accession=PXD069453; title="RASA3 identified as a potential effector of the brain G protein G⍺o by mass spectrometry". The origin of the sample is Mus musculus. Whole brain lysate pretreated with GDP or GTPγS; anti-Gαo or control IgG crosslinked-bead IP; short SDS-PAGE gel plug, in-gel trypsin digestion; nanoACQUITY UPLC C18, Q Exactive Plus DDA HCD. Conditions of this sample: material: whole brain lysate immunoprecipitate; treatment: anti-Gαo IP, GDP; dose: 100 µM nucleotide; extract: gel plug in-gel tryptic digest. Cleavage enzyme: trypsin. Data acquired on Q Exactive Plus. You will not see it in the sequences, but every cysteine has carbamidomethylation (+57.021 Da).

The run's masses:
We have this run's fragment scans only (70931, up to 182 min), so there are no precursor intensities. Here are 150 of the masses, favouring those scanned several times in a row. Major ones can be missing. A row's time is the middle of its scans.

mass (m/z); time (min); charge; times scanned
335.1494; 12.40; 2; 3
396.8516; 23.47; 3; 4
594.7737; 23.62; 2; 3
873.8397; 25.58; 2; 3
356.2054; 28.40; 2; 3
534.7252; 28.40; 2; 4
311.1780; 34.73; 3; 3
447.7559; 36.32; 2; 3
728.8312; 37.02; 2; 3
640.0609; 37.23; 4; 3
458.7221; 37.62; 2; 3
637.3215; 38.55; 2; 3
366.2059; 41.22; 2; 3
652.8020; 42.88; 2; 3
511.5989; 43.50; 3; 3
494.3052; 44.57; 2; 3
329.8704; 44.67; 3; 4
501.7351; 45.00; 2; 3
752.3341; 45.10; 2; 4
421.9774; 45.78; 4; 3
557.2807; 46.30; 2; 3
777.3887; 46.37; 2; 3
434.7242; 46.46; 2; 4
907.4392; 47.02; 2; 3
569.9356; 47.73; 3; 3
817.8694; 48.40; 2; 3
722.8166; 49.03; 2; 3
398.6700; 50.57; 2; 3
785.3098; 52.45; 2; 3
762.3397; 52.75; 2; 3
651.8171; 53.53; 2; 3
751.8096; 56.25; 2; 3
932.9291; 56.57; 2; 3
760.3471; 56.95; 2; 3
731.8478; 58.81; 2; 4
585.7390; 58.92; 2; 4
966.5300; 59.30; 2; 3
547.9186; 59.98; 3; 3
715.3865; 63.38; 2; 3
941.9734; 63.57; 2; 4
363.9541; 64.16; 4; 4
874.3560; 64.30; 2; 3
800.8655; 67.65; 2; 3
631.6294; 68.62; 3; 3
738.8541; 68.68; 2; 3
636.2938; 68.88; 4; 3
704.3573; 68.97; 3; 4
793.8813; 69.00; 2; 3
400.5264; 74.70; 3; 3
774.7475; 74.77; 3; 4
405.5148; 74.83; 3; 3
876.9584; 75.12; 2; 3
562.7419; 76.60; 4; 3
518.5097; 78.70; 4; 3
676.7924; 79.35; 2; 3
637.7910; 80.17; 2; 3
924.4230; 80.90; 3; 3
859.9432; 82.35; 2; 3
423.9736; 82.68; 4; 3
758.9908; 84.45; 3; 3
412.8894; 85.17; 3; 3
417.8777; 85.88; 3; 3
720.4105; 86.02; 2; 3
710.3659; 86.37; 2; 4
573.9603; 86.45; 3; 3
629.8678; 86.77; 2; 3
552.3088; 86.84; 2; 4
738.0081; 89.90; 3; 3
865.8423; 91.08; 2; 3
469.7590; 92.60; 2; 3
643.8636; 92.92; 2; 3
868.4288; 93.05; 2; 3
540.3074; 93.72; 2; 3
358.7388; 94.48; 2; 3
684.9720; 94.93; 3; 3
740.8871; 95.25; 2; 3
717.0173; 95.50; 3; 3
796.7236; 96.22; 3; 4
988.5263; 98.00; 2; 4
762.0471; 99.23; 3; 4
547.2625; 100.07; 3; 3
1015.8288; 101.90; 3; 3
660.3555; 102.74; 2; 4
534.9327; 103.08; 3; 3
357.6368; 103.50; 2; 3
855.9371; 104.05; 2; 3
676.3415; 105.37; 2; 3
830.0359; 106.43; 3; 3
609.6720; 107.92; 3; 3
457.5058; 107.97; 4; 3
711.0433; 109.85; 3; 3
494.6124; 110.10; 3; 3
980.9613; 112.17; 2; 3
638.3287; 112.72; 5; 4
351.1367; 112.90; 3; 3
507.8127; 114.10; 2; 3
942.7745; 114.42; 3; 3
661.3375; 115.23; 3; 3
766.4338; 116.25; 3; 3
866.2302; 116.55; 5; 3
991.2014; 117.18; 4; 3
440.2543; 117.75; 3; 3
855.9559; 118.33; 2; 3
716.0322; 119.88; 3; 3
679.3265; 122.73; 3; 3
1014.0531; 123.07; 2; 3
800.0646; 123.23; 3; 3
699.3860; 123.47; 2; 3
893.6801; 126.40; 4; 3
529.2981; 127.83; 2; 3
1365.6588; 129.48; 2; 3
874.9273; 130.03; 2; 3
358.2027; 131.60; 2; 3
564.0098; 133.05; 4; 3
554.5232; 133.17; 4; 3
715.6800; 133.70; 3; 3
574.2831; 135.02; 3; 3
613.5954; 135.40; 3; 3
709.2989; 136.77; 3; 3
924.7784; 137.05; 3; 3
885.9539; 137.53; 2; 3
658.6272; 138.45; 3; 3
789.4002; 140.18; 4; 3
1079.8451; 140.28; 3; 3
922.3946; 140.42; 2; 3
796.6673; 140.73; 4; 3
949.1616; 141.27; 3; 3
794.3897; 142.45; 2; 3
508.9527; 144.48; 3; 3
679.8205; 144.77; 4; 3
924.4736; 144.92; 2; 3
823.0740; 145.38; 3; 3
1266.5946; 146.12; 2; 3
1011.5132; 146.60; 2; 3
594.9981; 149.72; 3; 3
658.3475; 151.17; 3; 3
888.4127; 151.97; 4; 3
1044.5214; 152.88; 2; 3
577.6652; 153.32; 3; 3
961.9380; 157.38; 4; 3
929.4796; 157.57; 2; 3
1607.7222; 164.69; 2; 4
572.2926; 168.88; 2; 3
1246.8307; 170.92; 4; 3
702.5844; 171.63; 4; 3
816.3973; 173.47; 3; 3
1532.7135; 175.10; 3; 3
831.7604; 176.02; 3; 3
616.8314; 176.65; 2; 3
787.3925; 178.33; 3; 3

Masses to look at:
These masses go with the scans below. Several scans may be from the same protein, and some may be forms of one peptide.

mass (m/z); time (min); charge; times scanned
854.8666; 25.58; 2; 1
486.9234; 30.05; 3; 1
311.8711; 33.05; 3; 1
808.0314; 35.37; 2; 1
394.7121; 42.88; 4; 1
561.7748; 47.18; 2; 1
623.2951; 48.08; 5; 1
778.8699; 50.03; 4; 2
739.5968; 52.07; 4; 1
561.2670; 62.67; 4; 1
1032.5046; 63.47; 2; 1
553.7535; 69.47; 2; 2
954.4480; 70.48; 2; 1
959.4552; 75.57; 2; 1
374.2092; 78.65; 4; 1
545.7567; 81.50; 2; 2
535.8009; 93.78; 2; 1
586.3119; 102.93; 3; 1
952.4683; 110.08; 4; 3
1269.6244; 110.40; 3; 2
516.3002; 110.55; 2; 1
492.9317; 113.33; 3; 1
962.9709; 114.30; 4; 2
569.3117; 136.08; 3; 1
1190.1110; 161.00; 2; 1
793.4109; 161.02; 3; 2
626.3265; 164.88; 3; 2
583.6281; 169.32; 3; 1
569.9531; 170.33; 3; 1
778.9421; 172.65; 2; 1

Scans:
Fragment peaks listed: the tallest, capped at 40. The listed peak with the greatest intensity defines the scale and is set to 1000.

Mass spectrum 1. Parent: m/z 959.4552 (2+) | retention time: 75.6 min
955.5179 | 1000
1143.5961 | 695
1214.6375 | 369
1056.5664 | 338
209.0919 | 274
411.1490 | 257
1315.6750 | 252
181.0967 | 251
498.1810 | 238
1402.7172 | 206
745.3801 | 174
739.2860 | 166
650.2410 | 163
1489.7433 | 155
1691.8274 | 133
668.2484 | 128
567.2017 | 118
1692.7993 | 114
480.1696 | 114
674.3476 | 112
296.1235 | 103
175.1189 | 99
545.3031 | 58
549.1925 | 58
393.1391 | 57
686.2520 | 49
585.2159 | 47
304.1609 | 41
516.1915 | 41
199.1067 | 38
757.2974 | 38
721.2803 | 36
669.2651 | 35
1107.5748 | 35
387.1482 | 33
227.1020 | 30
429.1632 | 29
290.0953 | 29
Rank 1: (ac)-SPSDSSTASTPIAEQIER
Est. probability: 85%
Lower-ranked matches: something unlisted (15%)
Explained peaks: 175.12 [y1] | 199.11 [a2] | 209.09 [b2-H2O] | 227.10 [b2] | 290.10 [internal-SDS] | 296.12 [b3-H2O] | 304.16 [y2] | 387.15 [internal-PSDS] | 411.15 [b4-H2O] | 429.16 [b4] | 498.18 [b5-H2O] | 516.19 [b5] | 545.30 [y4] | 585.22 [b6-H2O] | 674.35 [y5] | 686.25 [b7-H2O] | 745.38 [y6] | 757.30 [b8-H2O] | 955.52 [y8] | 1056.57 [y9] | 1143.60 [y10] | 1214.64 [y11] | 1315.68 [y12] | 1402.72 [y13] | 1489.74 [y14]

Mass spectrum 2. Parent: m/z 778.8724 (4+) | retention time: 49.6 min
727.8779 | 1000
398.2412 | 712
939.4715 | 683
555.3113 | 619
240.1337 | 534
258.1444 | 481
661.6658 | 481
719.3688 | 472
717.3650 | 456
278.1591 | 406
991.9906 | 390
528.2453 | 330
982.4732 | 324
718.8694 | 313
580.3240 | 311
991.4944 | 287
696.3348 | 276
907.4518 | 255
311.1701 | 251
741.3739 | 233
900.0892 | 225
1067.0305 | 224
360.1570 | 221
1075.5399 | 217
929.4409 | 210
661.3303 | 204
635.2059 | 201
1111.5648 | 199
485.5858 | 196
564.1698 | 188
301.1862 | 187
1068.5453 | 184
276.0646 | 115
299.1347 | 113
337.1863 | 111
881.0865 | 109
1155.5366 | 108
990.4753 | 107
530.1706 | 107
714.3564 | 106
Rank 1: VASASGGSCDAPAPAPFN(deam)HRPGSHLDSHRR
Est. probability: 55%
Lower-ranked matches: something unlisted (45%)
Explained peaks: 240.13 [b3-H2O] | 258.14 [b3] | 276.06 [internal-CD] | 278.16 [y4^2] | 311.17 [b4-H2O] | 337.19 [internal-APAP] | 360.16 [internal-PFN(deam)] | 485.59 [y12^3] | 528.25 [internal-PAPFN(deam)] | 555.31 [y4] | 661.33 [y17^3] | 661.67 [y17^3 isotope] | 717.37 [y19^3] | 718.87 [y12-H2O^2] | 719.37 [y12-NH3^2] | 727.88 [y12^2] | 907.45 [y15^2] | 991.49 [y17^2] | 991.99 [y17^2 isotope] | 1067.03 [y19-NH3^2] | 1075.54 [y19^2]

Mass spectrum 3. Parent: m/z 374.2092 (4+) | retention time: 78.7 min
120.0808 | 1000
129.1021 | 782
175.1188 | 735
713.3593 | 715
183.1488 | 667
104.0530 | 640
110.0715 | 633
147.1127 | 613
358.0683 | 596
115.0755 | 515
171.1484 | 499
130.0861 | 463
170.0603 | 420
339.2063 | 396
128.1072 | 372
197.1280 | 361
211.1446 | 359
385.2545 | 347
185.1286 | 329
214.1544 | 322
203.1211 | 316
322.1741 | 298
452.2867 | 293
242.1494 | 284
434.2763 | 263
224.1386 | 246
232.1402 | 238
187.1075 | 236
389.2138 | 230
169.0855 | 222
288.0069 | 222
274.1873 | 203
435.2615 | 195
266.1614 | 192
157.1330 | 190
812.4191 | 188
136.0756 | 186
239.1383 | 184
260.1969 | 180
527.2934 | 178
Rank 1: QLPLMVVGEHKDK
Est. probability: 99%
Lower-ranked matches: none
Explained peaks: 104.05 [immonium M] | 110.07 [immonium H] | 129.10 [y1-H2O] | 130.09 [y1-NH3] | 147.11 [y1] | 187.11 [y3-NH3^2] | 214.15 [a2] | 224.14 [b2-H2O] | 242.15 [b2] | 322.17 [b3-NH3] | 339.21 [b3] | 434.28 [b4-H2O] | 435.26 [b4-NH3] | 452.29 [b4] | 527.29 [y4] | 713.36 [y6] | 812.42 [y7]

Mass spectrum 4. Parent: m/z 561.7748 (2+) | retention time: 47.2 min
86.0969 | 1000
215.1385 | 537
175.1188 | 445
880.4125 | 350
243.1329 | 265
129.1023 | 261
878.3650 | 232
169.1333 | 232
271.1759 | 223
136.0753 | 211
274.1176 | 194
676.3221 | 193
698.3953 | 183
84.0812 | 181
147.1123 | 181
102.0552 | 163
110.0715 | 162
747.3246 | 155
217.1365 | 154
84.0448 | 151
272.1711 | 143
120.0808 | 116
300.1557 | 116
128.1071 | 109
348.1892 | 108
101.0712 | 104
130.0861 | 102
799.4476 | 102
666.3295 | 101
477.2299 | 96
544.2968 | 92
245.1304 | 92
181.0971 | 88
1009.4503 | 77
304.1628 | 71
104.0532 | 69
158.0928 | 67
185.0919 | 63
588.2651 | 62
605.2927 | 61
Rank 1: LEGFAQENSK
Est. probability: 99%
Lower-ranked matches: none
Explained peaks: 84.04 [immonium E-H2O] | 84.08 [immonium K-NH3] | 86.10 [immonium L/I] | 101.07 [immonium Q] | 102.06 [immonium E] | 120.08 [immonium F] | 129.10 [y1-H2O] | 130.09 [y1-NH3] | 147.11 [y1] | 215.14 [a2] | 243.13 [b2] | 300.16 [b3] | 348.19 [y3] | 477.23 [y4] | 588.27 [y5-NH3] | 605.29 [y5] | 676.32 [y6] | 880.41 [y8] | 1009.45 [y9]

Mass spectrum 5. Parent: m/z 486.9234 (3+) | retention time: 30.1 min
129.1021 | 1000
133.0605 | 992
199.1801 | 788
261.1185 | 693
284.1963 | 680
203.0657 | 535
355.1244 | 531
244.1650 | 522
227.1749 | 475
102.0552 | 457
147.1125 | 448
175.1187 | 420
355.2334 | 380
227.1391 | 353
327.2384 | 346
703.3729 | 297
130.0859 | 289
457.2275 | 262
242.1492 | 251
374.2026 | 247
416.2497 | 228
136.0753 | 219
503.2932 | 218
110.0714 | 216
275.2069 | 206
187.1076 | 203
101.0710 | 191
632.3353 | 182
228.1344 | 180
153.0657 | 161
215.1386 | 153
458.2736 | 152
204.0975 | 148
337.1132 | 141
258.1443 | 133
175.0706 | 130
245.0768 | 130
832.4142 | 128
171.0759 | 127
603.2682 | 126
Rank 1: not identified

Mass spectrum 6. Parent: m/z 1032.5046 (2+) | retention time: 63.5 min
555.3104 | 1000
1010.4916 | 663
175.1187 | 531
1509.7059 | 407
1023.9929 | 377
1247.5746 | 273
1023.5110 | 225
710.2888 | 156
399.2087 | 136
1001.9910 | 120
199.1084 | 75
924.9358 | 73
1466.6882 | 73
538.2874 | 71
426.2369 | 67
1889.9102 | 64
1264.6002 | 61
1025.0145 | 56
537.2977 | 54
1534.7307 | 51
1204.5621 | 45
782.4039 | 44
Rank 1: TPNLSSSLPCSHLDSHRR
Est. probability: 90%
Lower-ranked matches: none
Explained peaks: 175.12 [y1] | 199.11 [b2] | 426.24 [b4] | 537.30 [y4-H2O] | 538.29 [y4-NH3] | 555.31 [y4] | 782.40 [b8-H2O] | 924.94 [y16-NH3^2] | 1023.51 [parent-H2O^2] | 1023.99 [parent-NH3^2] | 1247.57 [y10-NH3] | 1264.60 [y10] | 1509.71 [b14] | 1534.73 [y13-NH3] | 1889.91 [b17]

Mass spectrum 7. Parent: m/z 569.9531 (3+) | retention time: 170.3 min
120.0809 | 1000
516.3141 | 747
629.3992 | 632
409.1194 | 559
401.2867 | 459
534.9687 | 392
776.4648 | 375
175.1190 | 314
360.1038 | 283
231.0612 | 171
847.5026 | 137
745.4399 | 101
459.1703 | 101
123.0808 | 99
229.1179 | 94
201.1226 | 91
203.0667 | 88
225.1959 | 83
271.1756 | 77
Rank 1: N(deam)DEVSSLDAFLDLIR
Est. probability: 98%
Lower-ranked matches: none
Explained peaks: 120.08 [immonium F] | 175.12 [y1] | 201.12 [internal-SL] | 203.07 [a2] | 229.12 [internal-EV] | 231.06 [b2] | 271.18 [y2-NH3] | 360.10 [b3] | 401.29 [y3] | 459.17 [b4] | 516.31 [y4] | 629.40 [y5] | 776.46 [y6] | 847.50 [y7]

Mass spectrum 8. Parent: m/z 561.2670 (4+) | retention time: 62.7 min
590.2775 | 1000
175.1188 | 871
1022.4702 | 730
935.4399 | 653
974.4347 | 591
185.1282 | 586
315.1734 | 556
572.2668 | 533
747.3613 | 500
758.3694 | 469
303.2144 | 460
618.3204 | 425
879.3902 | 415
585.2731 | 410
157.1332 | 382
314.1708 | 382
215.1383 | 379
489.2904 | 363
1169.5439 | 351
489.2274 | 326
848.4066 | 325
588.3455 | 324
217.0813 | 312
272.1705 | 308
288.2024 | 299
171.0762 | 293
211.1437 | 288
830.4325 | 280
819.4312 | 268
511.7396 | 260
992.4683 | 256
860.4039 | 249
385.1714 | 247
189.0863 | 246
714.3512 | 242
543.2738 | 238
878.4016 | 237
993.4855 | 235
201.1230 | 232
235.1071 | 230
Rank 1: KGSSETPATDVFSSTEEGEKR
Est. probability: 99%
Lower-ranked matches: none
Explained peaks: 171.08 [internal-ST-H2O] | 175.12 [y1] | 189.09 [internal-ST] | 217.08 [internal-SE] | 235.11 [internal-FS] | 303.21 [y2] | 385.17 [internal-PATD] | 489.23 [b5] | 511.74 [y9^2] | 572.27 [b6-H2O] | 585.27 [y10^2] | 590.28 [b6] | 618.32 [y5] | 747.36 [y6] | 758.37 [b8] | 848.41 [y7] | 935.44 [y8] | 974.43 [b10] | 1022.47 [y9] | 1169.54 [y10]

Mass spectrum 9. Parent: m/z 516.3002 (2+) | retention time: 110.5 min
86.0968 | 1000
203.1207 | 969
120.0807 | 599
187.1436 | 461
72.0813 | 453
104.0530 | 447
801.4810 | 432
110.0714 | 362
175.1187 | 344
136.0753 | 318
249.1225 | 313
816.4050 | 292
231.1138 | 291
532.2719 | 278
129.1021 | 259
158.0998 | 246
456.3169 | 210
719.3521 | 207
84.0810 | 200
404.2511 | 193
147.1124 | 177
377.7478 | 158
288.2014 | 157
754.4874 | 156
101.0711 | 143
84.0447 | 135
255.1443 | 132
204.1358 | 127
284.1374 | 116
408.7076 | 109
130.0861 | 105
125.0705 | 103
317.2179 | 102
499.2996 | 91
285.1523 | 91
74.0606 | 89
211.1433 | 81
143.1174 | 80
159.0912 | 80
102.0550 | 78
Rank 1: MVGNLLSLGK
Est. probability: 99%
Lower-ranked matches: none
Explained peaks: 72.08 [immonium V] | 84.08 [immonium K-NH3] | 86.10 [immonium L/I] | 104.05 [immonium M] | 129.10 [y1-H2O] | 130.09 [y1-NH3] | 147.11 [y1] | 203.12 [a2] | 204.14 [y2] | 231.11 [b2] | 317.22 [y3] | 404.25 [y4] | 801.48 [y8]

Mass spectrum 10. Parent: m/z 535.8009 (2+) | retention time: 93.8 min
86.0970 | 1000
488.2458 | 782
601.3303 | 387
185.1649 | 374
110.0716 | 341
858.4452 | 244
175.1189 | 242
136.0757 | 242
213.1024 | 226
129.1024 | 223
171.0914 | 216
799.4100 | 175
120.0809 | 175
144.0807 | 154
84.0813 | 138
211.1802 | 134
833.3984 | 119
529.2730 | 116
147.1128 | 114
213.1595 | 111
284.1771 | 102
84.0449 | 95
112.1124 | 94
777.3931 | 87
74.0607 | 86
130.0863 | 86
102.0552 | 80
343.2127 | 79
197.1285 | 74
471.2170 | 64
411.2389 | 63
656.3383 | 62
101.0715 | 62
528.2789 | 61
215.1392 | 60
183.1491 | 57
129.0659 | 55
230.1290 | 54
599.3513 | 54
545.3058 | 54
Rank 1: unassigned

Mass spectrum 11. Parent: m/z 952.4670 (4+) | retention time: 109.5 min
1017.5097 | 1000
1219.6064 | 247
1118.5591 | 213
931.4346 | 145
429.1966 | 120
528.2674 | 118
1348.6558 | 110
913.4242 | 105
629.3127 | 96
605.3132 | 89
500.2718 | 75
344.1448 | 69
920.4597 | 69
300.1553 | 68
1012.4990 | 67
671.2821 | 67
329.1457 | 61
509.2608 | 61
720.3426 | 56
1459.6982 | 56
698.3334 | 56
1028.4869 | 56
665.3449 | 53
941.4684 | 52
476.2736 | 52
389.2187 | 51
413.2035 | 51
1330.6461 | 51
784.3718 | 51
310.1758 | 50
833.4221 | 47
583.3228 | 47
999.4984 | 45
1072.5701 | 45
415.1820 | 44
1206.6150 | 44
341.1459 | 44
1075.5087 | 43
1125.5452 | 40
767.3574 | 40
Rank 1: ALDEVTSSQPPPPPPPPPPTQEAQETTPSLDEELSK
Est. probability: 90%
Lower-ranked matches: none
Explained peaks: 300.16 [b3] | 329.15 [internal-QEA] | 344.14 [internal-DEV] | 389.22 [internal-PPPP] | 413.20 [internal-PSLD] | 429.20 [b4] | 476.27 [y4] | 500.27 [a5] | 509.26 [y9^2] | 528.27 [b5] | 583.32 [internal-PPPPPP] | 605.31 [y5] | 629.31 [b6] | 698.33 [b7-H2O] | 720.34 [y6] | 833.42 [y7] | 913.42 [b9-H2O] | 920.46 [y8] | 931.43 [b9] | 999.50 [y9-H2O] | 1017.51 [y9] | 1028.49 [b10] | 1118.56 [y10] | 1125.55 [b11] | 1219.61 [y11] | 1330.65 [y12-H2O] | 1348.66 [y12] | 1459.70 [y13-NH3]

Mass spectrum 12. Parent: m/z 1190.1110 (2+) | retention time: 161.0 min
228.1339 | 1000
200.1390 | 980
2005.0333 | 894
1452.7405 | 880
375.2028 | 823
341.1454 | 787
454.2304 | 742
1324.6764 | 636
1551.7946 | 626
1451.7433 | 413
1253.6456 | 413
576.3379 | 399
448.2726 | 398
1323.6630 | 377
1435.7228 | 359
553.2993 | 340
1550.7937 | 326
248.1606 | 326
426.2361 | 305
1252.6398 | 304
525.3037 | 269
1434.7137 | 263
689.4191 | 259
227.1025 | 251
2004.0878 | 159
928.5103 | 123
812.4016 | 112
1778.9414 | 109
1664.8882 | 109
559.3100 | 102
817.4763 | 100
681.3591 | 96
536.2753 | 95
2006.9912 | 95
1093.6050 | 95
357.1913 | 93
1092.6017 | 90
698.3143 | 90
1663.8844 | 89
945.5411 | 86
Rank 1: NLFPENLVQACFQQIQTVTK at M+1
Est. probability: 60%
Lower-ranked matches: NLFPEN(deam)LVQACFQQIQTVTK (25%); something unlisted (15%)
Explained peaks (top candidate): 200.14 [a2] | 227.10 [internal-PE] | 228.13 [b2] | 248.16 [y2] | 341.15 [internal-PEN] | 357.19 [b3-H2O] | 375.20 [b3] | 448.27 [y4] | 454.23 [internal-PENL] | 553.30 [internal-PENLV] | 559.31 [y5-NH3] | 576.34 [y5] | 681.36 [internal-PENLVQ] | 689.42 [y6] | 698.31 [b6-NH3] | 817.48 [y7] | 928.51 [y8-NH3] | 945.54 [y8] | 1092.60 [y9] | 1093.61 [y9 isotope] | 1252.64 [y10] | 1253.65 [y10 isotope] | 1323.66 [y11] | 1324.68 [y11 isotope] | 1434.71 [y12-NH3] | 1435.72 [y12-NH3 isotope] | 1451.74 [y12] | 1452.74 [y12 isotope] | 1550.79 [y13] | 1551.79 [y13 isotope] | 1663.88 [y14] | 1664.89 [y14 isotope]

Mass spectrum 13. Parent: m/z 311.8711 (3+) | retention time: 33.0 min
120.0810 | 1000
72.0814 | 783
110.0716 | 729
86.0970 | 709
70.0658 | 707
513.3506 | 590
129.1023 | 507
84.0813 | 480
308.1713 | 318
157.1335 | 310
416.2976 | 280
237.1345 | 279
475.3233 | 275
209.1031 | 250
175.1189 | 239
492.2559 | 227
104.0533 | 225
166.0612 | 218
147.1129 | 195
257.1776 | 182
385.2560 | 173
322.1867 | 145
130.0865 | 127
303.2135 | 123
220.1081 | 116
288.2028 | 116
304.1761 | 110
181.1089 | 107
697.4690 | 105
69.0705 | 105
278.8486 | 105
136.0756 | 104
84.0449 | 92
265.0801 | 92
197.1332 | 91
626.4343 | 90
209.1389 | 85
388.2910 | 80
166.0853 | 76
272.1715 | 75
Rank 1: HVAPLLRK
Est. probability: 95%
Lower-ranked matches: HVALPLRK (5%)
The peaks leave doubt about the order of one residue pair.
Explained peaks (top candidate): 70.07 [immonium P] | 72.08 [immonium V] | 84.08 [immonium K-NH3] | 86.10 [immonium L/I] | 110.07 [immonium H] | 129.10 [y1-H2O] | 130.09 [y1-NH3] | 147.11 [y1] | 209.14 [a2] | 237.13 [b2] | 303.21 [y2] | 308.17 [b3] | 416.30 [y3] | 626.43 [y5] | 697.47 [y6]

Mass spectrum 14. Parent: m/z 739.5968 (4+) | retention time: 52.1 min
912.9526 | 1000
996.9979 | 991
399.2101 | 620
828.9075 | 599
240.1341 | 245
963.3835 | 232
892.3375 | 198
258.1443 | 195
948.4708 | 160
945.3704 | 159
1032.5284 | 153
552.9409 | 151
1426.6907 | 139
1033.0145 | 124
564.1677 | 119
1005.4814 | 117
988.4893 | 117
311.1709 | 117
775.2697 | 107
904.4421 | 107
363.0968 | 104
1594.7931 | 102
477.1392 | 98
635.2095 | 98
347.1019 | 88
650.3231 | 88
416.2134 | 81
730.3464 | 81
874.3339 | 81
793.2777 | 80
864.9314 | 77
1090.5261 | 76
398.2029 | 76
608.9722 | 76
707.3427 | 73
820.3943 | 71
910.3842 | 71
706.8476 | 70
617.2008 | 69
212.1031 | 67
Rank 1: VASASGGSCDAPAPAPFNHRPGSHLDSHR
Est. probability: 90%
Lower-ranked matches: none
Explained peaks: 240.13 [b3-H2O] | 258.14 [b3] | 311.17 [b4-H2O] | 347.10 [internal-CDA] | 363.10 [internal-SCD] | 398.20 [b5-H2O] | 399.21 [y3] | 416.21 [b5] | 552.94 [y14^3] | 608.97 [y16^3] | 706.85 [y12^2] | 707.34 [y12^2 isotope] | 820.39 [y14-NH3^2] | 828.91 [y14^2] | 874.33 [b10-H2O] | 892.34 [b10] | 904.44 [y16-NH3^2] | 912.95 [y16^2] | 945.37 [b11-H2O] | 948.47 [y17^2] | 963.38 [b11] | 988.49 [y18-NH3^2] | 997.00 [y18^2] | 1005.48 [y9]

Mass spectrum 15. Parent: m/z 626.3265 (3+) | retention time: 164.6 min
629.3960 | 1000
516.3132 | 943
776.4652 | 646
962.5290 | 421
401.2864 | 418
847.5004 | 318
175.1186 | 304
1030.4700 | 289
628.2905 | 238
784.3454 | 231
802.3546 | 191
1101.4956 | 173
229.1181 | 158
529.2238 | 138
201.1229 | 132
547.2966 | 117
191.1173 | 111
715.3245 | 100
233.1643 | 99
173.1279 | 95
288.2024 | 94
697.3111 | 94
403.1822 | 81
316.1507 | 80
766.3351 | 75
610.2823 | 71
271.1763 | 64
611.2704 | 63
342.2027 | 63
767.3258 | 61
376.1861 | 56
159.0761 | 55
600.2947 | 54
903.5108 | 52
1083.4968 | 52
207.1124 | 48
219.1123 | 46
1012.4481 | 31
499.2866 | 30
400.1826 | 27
Relative to scan 7, this peptide measures about 169.12 Da heavier. Recurring here: scan 7's y1, y3, y4, y5, y6 and y7. Moved by the same mass: scan 7's b2 to 400.18 (b3 here), b3 to 529.22 (b4 here), b4 to 628.29 (b5 here).
Rank 1: (ac)-KNDEVSSLDAFLDLIR
Est. probability: 90%
Lower-ranked matches: none
Explained peaks: 173.13 [internal-SL-CO] | 175.12 [y1] | 191.12 [internal-AF-CO] | 201.12 [internal-SL] | 219.11 [internal-AF] | 229.12 [internal-EV] | 271.18 [y2-NH3] | 288.20 [y2] | 316.15 [internal-EVS] | 342.20 [internal-LDL] | 376.19 [internal-FLD] | 400.18 [b3] | 401.29 [y3] | 403.18 [internal-EVSS] | 499.29 [y4-NH3] | 516.31 [y4] | 529.22 [b4] | 600.29 [a5] | 610.28 [b5-H2O] | 611.27 [b5-NH3] | 628.29 [b5] | 629.40 [y5] | 697.31 [b6-H2O] | 715.32 [b6] | 776.47 [y6] | 784.35 [b7-H2O] | 802.35 [b7] | 847.50 [y7] | 962.53 [y8] | 1012.45 [b9-H2O] | 1030.47 [b9] | 1083.50 [b10-H2O] | 1101.50 [b10]

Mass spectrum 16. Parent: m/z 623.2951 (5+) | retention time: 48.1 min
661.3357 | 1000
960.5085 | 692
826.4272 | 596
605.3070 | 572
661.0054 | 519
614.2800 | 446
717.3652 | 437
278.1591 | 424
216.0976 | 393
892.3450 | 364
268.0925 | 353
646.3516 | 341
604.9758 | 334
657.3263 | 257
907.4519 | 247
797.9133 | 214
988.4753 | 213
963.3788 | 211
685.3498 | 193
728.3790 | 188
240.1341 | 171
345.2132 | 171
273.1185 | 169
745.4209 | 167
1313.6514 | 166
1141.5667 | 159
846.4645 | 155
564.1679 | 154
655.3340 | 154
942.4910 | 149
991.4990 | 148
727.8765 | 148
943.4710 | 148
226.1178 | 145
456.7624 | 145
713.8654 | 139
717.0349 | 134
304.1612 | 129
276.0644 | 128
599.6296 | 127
Rank 1: VASASGGSCDAPAPAPFN(deam)HRPGSHLDSHRR
Est. probability: 40%
Lower-ranked matches: something unlisted (60%)
Explained peaks: 216.10 [internal-ASG] | 240.13 [b3-H2O] | 273.12 [internal-ASGG] | 278.16 [y4^2] | 605.31 [y15^3] | 661.34 [y17^3] | 717.37 [y19^3] | 727.88 [y12^2] | 728.38 [y12^2 isotope] | 892.35 [b10] | 907.45 [y15^2] | 963.38 [b11] | 991.50 [y17^2]

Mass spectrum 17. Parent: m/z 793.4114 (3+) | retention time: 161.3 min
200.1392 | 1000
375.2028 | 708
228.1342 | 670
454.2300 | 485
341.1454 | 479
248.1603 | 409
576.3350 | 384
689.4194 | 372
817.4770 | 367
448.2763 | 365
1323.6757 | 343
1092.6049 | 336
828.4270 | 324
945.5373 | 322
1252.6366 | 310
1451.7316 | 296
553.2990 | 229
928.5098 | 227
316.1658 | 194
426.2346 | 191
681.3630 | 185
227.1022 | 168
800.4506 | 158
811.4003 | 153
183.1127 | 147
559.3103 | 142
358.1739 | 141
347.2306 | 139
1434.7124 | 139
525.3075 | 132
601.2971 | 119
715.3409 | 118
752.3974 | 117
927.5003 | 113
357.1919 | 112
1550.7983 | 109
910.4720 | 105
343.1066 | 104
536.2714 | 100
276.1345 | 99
Rank 1: NLFPENLVQACFQQIQTVTK
Est. probability: 99%
Lower-ranked matches: none
Explained peaks: 200.14 [a2] | 227.10 [internal-PE] | 228.13 [b2] | 248.16 [y2] | 276.13 [internal-FQ] | 341.15 [internal-PEN] | 347.23 [y3] | 357.19 [b3-H2O] | 358.17 [b3-NH3] | 375.20 [b3] | 448.28 [y4] | 454.23 [internal-PENL] | 553.30 [internal-PENLV] | 559.31 [y5-NH3] | 576.34 [y5] | 601.30 [b5] | 689.42 [y6] | 715.34 [b6] | 800.45 [y7-NH3] | 811.40 [b7-NH3] | 817.48 [y7] | 828.43 [b7] | 910.47 [b8-NH3] | 927.50 [b8] | 928.51 [y8-NH3] | 945.54 [y8] | 1092.60 [y9] | 1252.64 [y10] | 1323.68 [y11] | 1434.71 [y12-NH3] | 1451.73 [y12] | 1550.80 [y13]

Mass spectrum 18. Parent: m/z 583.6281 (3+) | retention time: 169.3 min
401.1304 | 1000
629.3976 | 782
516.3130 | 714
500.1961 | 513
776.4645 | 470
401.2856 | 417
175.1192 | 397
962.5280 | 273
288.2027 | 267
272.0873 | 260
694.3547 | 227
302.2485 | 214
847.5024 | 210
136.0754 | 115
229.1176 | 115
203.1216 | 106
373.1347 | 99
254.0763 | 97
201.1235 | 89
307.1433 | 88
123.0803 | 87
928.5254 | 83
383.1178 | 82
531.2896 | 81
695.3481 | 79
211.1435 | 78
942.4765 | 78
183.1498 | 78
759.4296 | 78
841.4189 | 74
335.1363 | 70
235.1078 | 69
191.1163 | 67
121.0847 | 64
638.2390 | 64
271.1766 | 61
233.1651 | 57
Relative to scan 15, the neutral mass is about 128.10 Da lighter. Shared peaks include scan 15's y1, y2, y3, y4, y5, y6, y7 and y8. Shifted by that mass: scan 15's b3 to 272.09 (b2 here), b4 to 401.13 (b3 here), b5 to 500.20 (b4 here).
Rank 1: (ac)-NDEVSSLDAFLDLIR
Est. probability: 90%
Lower-ranked matches: none
Explained peaks: 175.12 [y1] | 201.12 [internal-SL] | 229.12 [internal-EV] | 254.08 [b2-H2O] | 271.18 [y2-NH3] | 272.09 [b2] | 288.20 [y2] | 373.13 [a3] | 383.12 [b3-H2O] | 401.13 [b3] | 401.29 [y3] | 500.20 [b4] | 516.31 [y4] | 629.40 [y5] | 776.46 [y6] | 847.50 [y7] | 962.53 [y8]

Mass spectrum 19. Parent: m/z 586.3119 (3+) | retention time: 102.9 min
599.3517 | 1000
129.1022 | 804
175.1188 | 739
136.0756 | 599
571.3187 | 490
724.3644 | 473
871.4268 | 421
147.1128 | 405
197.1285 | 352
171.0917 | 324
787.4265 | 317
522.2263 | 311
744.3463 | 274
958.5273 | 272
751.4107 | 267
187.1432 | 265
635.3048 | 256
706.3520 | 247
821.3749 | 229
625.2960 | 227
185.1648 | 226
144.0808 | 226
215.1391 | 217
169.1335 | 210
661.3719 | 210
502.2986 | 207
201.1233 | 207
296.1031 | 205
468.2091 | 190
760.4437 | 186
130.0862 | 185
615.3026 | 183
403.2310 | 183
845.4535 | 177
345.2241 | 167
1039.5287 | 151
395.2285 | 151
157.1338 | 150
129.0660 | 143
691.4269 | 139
Rank 1: AISHTDVFVSTPVLDR
Est. probability: 99%
Lower-ranked matches: none
Explained peaks: 157.13 [a2] | 175.12 [y1] | 403.23 [y3] | 502.30 [y4] | 599.35 [y5] | 625.30 [b6] | 706.35 [b7-H2O] | 724.36 [b7] | 787.43 [y7] | 871.43 [b8] | 1039.53 [b10-H2O]

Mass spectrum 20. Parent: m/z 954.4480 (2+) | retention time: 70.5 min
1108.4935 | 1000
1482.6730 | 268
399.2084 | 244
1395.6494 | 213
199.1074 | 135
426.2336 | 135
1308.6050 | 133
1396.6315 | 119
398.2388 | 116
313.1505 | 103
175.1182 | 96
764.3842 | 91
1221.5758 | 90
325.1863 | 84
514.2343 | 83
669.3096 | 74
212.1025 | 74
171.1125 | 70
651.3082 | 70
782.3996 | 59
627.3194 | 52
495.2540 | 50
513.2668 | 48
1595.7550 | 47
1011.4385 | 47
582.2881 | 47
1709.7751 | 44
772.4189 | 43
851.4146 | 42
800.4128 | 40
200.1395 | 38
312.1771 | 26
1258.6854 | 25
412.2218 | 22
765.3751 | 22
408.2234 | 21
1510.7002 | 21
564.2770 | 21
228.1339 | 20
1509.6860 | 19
Compared with scan 6, this peptide measures about 156.11 Da lighter. Recurring here: scan 6's b2, b4, b14 and y1. Moved by the same mass: scan 6's y10 to 1108.49 (y9 here).
Rank 1: TPNLSSSLPCSHLDSHR
Est. probability: 90%
Lower-ranked matches: none
Explained peaks: 171.11 [a2] | 175.12 [y1] | 199.11 [b2] | 200.14 [internal-NL-CO] | 212.10 [internal-PN] | 228.13 [internal-NL] | 312.18 [y2] | 313.15 [b3] | 325.19 [internal-PNL] | 398.24 [a4] | 399.21 [y3] | 408.22 [b4-H2O] | 426.23 [b4] | 495.25 [b5-H2O] | 513.27 [b5] | 514.23 [y4] | 582.29 [b6-H2O] | 627.32 [y5] | 764.38 [y6] | 772.42 [a8] | 782.40 [b8-H2O] | 800.41 [b8] | 851.41 [y7] | 1011.44 [y8] | 1108.49 [y9] | 1221.58 [y10] | 1308.61 [y11] | 1395.65 [y12] | 1482.67 [y13] | 1509.69 [b14] | 1510.70 [b14 isotope] | 1595.76 [y14]

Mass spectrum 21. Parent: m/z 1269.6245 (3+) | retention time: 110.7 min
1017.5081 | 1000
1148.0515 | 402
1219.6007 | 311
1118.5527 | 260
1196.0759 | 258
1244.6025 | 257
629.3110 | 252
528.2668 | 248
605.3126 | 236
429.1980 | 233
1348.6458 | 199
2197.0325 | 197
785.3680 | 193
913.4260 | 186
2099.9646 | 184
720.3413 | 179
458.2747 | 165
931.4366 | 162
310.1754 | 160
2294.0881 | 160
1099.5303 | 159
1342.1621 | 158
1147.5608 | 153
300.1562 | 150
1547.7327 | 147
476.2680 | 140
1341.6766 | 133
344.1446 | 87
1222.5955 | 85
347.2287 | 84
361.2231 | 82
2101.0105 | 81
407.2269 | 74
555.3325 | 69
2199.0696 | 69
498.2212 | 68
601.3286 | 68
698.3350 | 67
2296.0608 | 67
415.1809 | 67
Same neutral mass as scan 11, in a different charge state. Recurring here: that scan's b9, y4, y5, y6, y9, y10, y11 and y12.
Rank 1: ALDEVTSSQPPPPPPPPPPTQEAQETTPSLDEELSK
Est. probability: 99%
Lower-ranked matches: none
Explained peaks: 300.16 [b3] | 344.14 [internal-DEV] | 347.23 [y3] | 429.20 [b4] | 476.27 [y4] | 528.27 [b5] | 605.31 [y5] | 629.31 [b6] | 698.34 [b7-H2O] | 720.34 [y6] | 785.37 [b8-H2O] | 913.43 [b9-H2O] | 931.44 [b9] | 1017.51 [y9] | 1118.55 [y10] | 1147.56 [y21^2] | 1196.08 [y22^2] | 1219.60 [y11] | 1222.60 [b12] | 1244.60 [y23^2] | 1341.68 [y25^2] | 1348.65 [y12] | 1547.73 [y14] | 2099.96 [y19] | 2197.03 [y20] | 2294.09 [y21]

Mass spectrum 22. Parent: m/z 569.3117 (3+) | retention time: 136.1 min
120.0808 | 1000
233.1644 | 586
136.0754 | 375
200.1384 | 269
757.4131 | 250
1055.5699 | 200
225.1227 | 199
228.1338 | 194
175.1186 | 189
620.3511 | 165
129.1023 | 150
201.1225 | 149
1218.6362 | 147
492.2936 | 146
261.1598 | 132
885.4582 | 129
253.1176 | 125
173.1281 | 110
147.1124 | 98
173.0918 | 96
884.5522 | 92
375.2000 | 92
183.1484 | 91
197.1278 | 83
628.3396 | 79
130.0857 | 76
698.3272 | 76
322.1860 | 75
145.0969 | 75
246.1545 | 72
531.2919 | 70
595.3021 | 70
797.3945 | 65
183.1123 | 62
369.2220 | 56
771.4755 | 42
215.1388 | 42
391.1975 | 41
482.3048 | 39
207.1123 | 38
Rank 1: FINLYGLQHQGIFR
Est. probability: 99%
Lower-ranked matches: none
Explained peaks: 120.08 [immonium F] | 136.08 [immonium Y] | 175.12 [y1] | 200.14 [internal-IN-CO] | 228.13 [internal-IN] | 233.16 [a2] | 261.16 [b2] | 322.19 [y2] | 375.20 [b3] | 391.20 [internal-NLY] | 492.29 [y4] | 620.35 [y5] | 757.41 [y6] | 885.46 [y7] | 1055.57 [y9] | 1218.64 [y10]

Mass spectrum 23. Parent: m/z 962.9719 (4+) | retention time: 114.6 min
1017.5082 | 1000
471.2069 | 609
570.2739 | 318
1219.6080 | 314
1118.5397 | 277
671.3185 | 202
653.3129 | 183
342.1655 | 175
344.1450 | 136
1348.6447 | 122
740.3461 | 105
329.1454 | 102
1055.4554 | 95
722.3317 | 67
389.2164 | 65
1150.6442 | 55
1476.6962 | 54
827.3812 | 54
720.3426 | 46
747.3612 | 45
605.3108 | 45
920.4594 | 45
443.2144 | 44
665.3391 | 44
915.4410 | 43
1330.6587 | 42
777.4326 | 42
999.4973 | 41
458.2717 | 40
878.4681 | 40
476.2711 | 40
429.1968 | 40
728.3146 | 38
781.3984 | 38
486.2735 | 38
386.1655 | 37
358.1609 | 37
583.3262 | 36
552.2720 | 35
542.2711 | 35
Rank 1: (ac)-ALDEVTSSQPPPPPPPPPPTQEAQETTPSLDEELSK
Est. probability: 40%
Lower-ranked matches: something unlisted (60%)
Explained peaks: 329.15 [internal-QEA] | 342.17 [b3] | 344.15 [internal-DEV] | 358.16 [internal-LDE] | 389.22 [internal-PPPP] | 429.20 [internal-ETTP] | 443.21 [a4] | 471.21 [b4] | 476.27 [y4] | 486.27 [internal-PPPPP] | 552.27 [b5-H2O] | 570.27 [b5] | 583.33 [internal-PPPPPP] | 605.31 [y5] | 653.31 [b6-H2O] | 671.32 [b6] | 720.34 [y6] | 740.35 [b7-H2O] | 827.38 [b8-H2O] | 920.46 [y8] | 999.50 [y9-H2O] | 1017.51 [y9] | 1118.54 [y10] | 1219.61 [y11] | 1330.66 [y12-H2O] | 1348.64 [y12] | 1476.70 [y13]

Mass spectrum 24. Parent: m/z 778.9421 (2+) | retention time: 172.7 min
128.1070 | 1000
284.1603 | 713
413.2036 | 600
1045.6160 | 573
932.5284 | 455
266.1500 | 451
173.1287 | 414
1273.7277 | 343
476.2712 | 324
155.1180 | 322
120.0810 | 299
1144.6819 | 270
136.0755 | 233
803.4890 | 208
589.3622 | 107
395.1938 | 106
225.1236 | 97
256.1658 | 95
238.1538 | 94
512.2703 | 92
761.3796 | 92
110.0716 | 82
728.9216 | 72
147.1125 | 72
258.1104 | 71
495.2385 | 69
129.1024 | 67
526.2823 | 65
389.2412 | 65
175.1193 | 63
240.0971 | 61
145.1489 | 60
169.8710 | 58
Rank 1: (ac)-LQEVIETLLSLEK
Est. probability: 80%
Lower-ranked matches: something unlisted (20%)
Explained peaks: 128.11 [a1] | 129.10 [y1-H2O] | 147.11 [y1] | 240.10 [internal-QE-H2O] | 256.17 [a2] | 258.11 [internal-QE] | 266.15 [b2-H2O] | 284.16 [b2] | 389.24 [y3] | 395.19 [b3-H2O] | 413.20 [b3] | 476.27 [y4] | 495.24 [b4-NH3] | 512.27 [b4] | 589.36 [y5] | 803.49 [y7] | 932.53 [y8] | 1045.62 [y9] | 1144.68 [y10] | 1273.73 [y11]

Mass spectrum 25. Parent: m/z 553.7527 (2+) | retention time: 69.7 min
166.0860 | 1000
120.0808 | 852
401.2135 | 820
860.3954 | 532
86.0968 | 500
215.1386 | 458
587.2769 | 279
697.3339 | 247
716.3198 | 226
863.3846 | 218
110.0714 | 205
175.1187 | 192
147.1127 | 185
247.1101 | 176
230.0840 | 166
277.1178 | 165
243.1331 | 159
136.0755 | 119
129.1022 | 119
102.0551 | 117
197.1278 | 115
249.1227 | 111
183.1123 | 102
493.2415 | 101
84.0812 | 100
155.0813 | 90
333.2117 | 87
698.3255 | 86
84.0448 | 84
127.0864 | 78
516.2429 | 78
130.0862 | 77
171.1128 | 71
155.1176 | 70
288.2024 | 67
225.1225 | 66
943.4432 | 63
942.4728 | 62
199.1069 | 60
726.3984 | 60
Rank 1: VM(ox)YGFCSVK
Est. probability: 99%
Lower-ranked matches: none
Explained peaks: 84.08 [immonium K-NH3] | 120.08 [immonium F] | 129.10 [y1-H2O] | 130.09 [y1-NH3] | 136.08 [immonium Y] | 147.11 [y1] | 183.11 [b2-CH4SO] | 247.11 [b2] | 333.21 [y3] | 493.24 [y4] | 697.33 [y6] | 860.40 [y7]

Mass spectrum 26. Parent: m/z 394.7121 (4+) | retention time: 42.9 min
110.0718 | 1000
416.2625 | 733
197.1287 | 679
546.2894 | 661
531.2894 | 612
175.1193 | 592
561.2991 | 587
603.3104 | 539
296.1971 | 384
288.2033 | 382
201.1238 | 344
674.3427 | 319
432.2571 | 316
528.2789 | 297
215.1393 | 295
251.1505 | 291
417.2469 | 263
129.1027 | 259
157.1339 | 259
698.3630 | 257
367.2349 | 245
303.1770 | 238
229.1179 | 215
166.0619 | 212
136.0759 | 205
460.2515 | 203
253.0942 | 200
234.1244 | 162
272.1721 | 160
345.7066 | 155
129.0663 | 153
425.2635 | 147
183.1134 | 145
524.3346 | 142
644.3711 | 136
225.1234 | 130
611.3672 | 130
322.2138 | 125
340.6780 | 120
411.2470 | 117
Rank 1: LIHDTANIHTSTPR
Est. probability: 90%
Lower-ranked matches: none
Explained peaks: 110.07 [immonium H] | 175.12 [y1] | 272.17 [y2] | 340.68 [y6-H2O^2] | 460.25 [y4] | 561.30 [y5] | 698.36 [y6]

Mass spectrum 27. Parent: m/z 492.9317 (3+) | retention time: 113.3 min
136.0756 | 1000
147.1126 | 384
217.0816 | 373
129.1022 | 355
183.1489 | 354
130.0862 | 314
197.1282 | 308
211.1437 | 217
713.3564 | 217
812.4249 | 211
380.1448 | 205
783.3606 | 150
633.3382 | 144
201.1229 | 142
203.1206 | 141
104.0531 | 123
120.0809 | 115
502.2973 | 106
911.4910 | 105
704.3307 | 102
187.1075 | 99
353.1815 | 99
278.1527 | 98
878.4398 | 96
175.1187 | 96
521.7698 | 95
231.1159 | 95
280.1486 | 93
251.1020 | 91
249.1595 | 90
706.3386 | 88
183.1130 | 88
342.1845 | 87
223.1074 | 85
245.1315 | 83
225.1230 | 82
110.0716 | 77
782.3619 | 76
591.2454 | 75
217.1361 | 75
Compared with scan 3, the neutral mass is about 17.03 Da lighter. The peaks in common include that scan's y1, y6 and y7.
Rank 1: (pyro)-QLPLMVVGEHKDK
Est. probability: 90%
Lower-ranked matches: none
Explained peaks: 104.05 [immonium M] | 110.07 [immonium H] | 129.10 [y1-H2O] | 130.09 [y1-NH3] | 147.11 [y1] | 187.11 [y3-NH3^2] | 197.13 [a2] | 225.12 [b2] | 342.18 [internal-PLM] | 521.77 [y9^2] | 713.36 [y6] | 812.42 [y7] | 911.49 [y8]

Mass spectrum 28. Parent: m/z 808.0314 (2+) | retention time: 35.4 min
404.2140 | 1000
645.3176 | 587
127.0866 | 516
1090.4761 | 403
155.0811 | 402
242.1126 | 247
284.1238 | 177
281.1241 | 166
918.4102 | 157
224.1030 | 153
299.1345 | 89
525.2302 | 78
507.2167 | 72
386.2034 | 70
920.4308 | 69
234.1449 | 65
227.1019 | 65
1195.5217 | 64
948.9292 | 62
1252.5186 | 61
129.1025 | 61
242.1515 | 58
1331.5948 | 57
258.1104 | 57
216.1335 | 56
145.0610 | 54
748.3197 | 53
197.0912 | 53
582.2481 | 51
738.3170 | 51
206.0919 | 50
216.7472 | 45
Rank 1: unassigned

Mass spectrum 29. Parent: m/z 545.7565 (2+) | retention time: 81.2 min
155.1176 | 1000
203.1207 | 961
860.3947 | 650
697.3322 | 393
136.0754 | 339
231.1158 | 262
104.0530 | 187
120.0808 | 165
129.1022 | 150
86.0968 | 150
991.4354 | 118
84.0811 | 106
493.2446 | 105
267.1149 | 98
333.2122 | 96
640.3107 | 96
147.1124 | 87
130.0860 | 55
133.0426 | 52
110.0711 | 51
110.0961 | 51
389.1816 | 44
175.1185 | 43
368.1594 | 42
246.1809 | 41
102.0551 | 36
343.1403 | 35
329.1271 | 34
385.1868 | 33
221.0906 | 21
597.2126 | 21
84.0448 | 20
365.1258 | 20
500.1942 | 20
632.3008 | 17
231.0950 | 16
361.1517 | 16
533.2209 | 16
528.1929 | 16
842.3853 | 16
Relative to scan 25, the neutral mass is about 15.99 Da lighter. The peaks in common include scan 25's y1, y3, y4, y6 and y7. Moved by the same mass: scan 25's b2 to 231.12.
Rank 1: VMYGFCSVK
Est. probability: 99%
Lower-ranked matches: none
Explained peaks: 84.08 [immonium K-NH3] | 104.05 [immonium M] | 120.08 [immonium F] | 129.10 [y1-H2O] | 130.09 [y1-NH3] | 133.04 [immonium C(cam)] | 136.08 [immonium Y] | 147.11 [y1] | 203.12 [a2] | 221.09 [internal-YG] | 231.12 [b2] | 246.18 [y2] | 333.21 [y3] | 365.13 [internal-GFC] | 368.16 [internal-YGF] | 493.24 [y4] | 528.19 [internal-YGFC] | 640.31 [y5] | 697.33 [y6] | 842.39 [y7-H2O] | 860.39 [y7] | 991.44 [y8]

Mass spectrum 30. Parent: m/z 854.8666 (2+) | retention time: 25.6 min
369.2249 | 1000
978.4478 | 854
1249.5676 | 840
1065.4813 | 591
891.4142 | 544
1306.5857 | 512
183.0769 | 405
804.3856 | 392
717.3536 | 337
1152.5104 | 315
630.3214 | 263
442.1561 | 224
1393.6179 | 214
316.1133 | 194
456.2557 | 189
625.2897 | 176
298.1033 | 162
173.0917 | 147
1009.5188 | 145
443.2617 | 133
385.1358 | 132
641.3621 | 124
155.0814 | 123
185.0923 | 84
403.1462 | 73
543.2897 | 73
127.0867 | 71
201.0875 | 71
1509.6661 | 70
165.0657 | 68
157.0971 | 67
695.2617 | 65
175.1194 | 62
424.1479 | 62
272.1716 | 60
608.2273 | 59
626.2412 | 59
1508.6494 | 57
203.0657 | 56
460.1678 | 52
Rank 1: (ac)-ASDSGPSSSSSSSSSPPR
Est. probability: 85%
Lower-ranked matches: something unlisted (15%)
Explained peaks: 127.09 [internal-GP-CO] | 155.08 [internal-GP] | 157.10 [internal-PS-CO] | 173.09 [a2] | 175.12 [y1] | 183.08 [b2-H2O] | 185.09 [internal-PS] | 201.09 [b2] | 203.07 [internal-SD] | 272.17 [y2] | 298.10 [b3-H2O] | 316.11 [b3] | 369.22 [y3] | 385.14 [b4-H2O] | 403.15 [b4] | 442.16 [b5-H2O] | 456.26 [y4] | 460.17 [b5] | 543.29 [y5] | 625.29 [y13^2] | 626.24 [b7-H2O] | 630.32 [y6] | 717.35 [y7] | 804.39 [y8] | 891.41 [y9] | 978.45 [y10] | 1065.48 [y11] | 1152.51 [y12] | 1249.57 [y13] | 1306.59 [y14] | 1393.62 [y15] | 1508.65 [y16]

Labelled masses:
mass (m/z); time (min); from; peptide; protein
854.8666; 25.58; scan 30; (ac)-ASDSGPSSSSSSSSSPPR; Dbn1
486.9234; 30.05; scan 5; no label; -
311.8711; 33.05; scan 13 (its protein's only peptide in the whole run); HVAPLLRK; Mocos (rests on one peptide)
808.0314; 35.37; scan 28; no label; -
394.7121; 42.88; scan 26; LIHDTANIHTSTPR; Wdr47
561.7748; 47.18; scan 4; LEGFAQENSK; Grm5
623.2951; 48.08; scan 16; VASASGGSCDAPAPAPFN(deam)HRPGSHLDSHRR (only a guess); a variant or close relative of Dbn1, if the peptide is right
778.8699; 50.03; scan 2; VASASGGSCDAPAPAPFN(deam)HRPGSHLDSHRR (uncertain); a variant or close relative of Dbn1, if the peptide is right
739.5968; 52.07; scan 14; VASASGGSCDAPAPAPFNHRPGSHLDSHR; a variant or close relative of Dbn1
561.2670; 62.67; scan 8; KGSSETPATDVFSSTEEGEKR; Psmd12
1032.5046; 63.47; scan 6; TPNLSSSLPCSHLDSHRR; Dbn1
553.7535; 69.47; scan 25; VM(ox)YGFCSVK; Dbn1
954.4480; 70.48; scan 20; TPNLSSSLPCSHLDSHR; Dbn1
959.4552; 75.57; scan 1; (ac)-SPSDSSTASTPIAEQIER; Dbn1
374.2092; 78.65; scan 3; QLPLMVVGEHKDK; Wdr47
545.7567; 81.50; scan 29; VMYGFCSVK; Dbn1
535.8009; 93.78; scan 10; no label; -
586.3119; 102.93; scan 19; AISHTDVFVSTPVLDR; Shisa6 (or a close relative)
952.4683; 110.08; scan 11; ALDEVTSSQPPPPPPPPPPTQEAQETTPSLDEELSK; Dbn1
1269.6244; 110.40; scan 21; ALDEVTSSQPPPPPPPPPPTQEAQETTPSLDEELSK; Dbn1
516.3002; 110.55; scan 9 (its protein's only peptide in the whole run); MVGNLLSLGK; Fbxo21 (rests on one peptide)
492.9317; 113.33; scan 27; (pyro)-QLPLMVVGEHKDK; Wdr47
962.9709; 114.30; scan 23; (ac)-ALDEVTSSQPPPPPPPPPPTQEAQETTPSLDEELSK (only a guess); Dbn1, if the peptide is right
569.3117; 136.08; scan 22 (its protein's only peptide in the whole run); FINLYGLQHQGIFR; Srgap1 (rests on one peptide)
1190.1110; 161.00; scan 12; NLFPENLVQACFQQIQTVTK at M+1 (modification uncertain); Slc1a2
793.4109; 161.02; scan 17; NLFPENLVQACFQQIQTVTK; Slc1a2
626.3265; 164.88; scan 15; (ac)-KNDEVSSLDAFLDLIR; Slc1a2
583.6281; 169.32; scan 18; (ac)-NDEVSSLDAFLDLIR; Slc1a2
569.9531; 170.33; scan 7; N(deam)DEVSSLDAFLDLIR; Slc1a2
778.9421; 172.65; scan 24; (ac)-LQEVIETLLSLEK (uncertain); Psmd12, if the peptide is right

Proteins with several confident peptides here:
- Scans 1, 6, 11, 14, 20, 21, 25, 29 and 30: 7 peptides of Drebrin (Dbn1, Q9QXS6) or of its close relatives. Scans 2, 16 and 23 may belong here too.
- Scans 3, 26 and 27: 2 peptides of WD repeat-containing protein 47 (Wdr47, Q8CGF6). These scans cover residues 532-545 and 879-891 of its 920 residues.
- Scans 7, 12, 15, 17 and 18: 3 peptides of Excitatory amino acid transporter 2 (Slc1a2, P43006). These scans cover residues 158-193 of its 572 residues.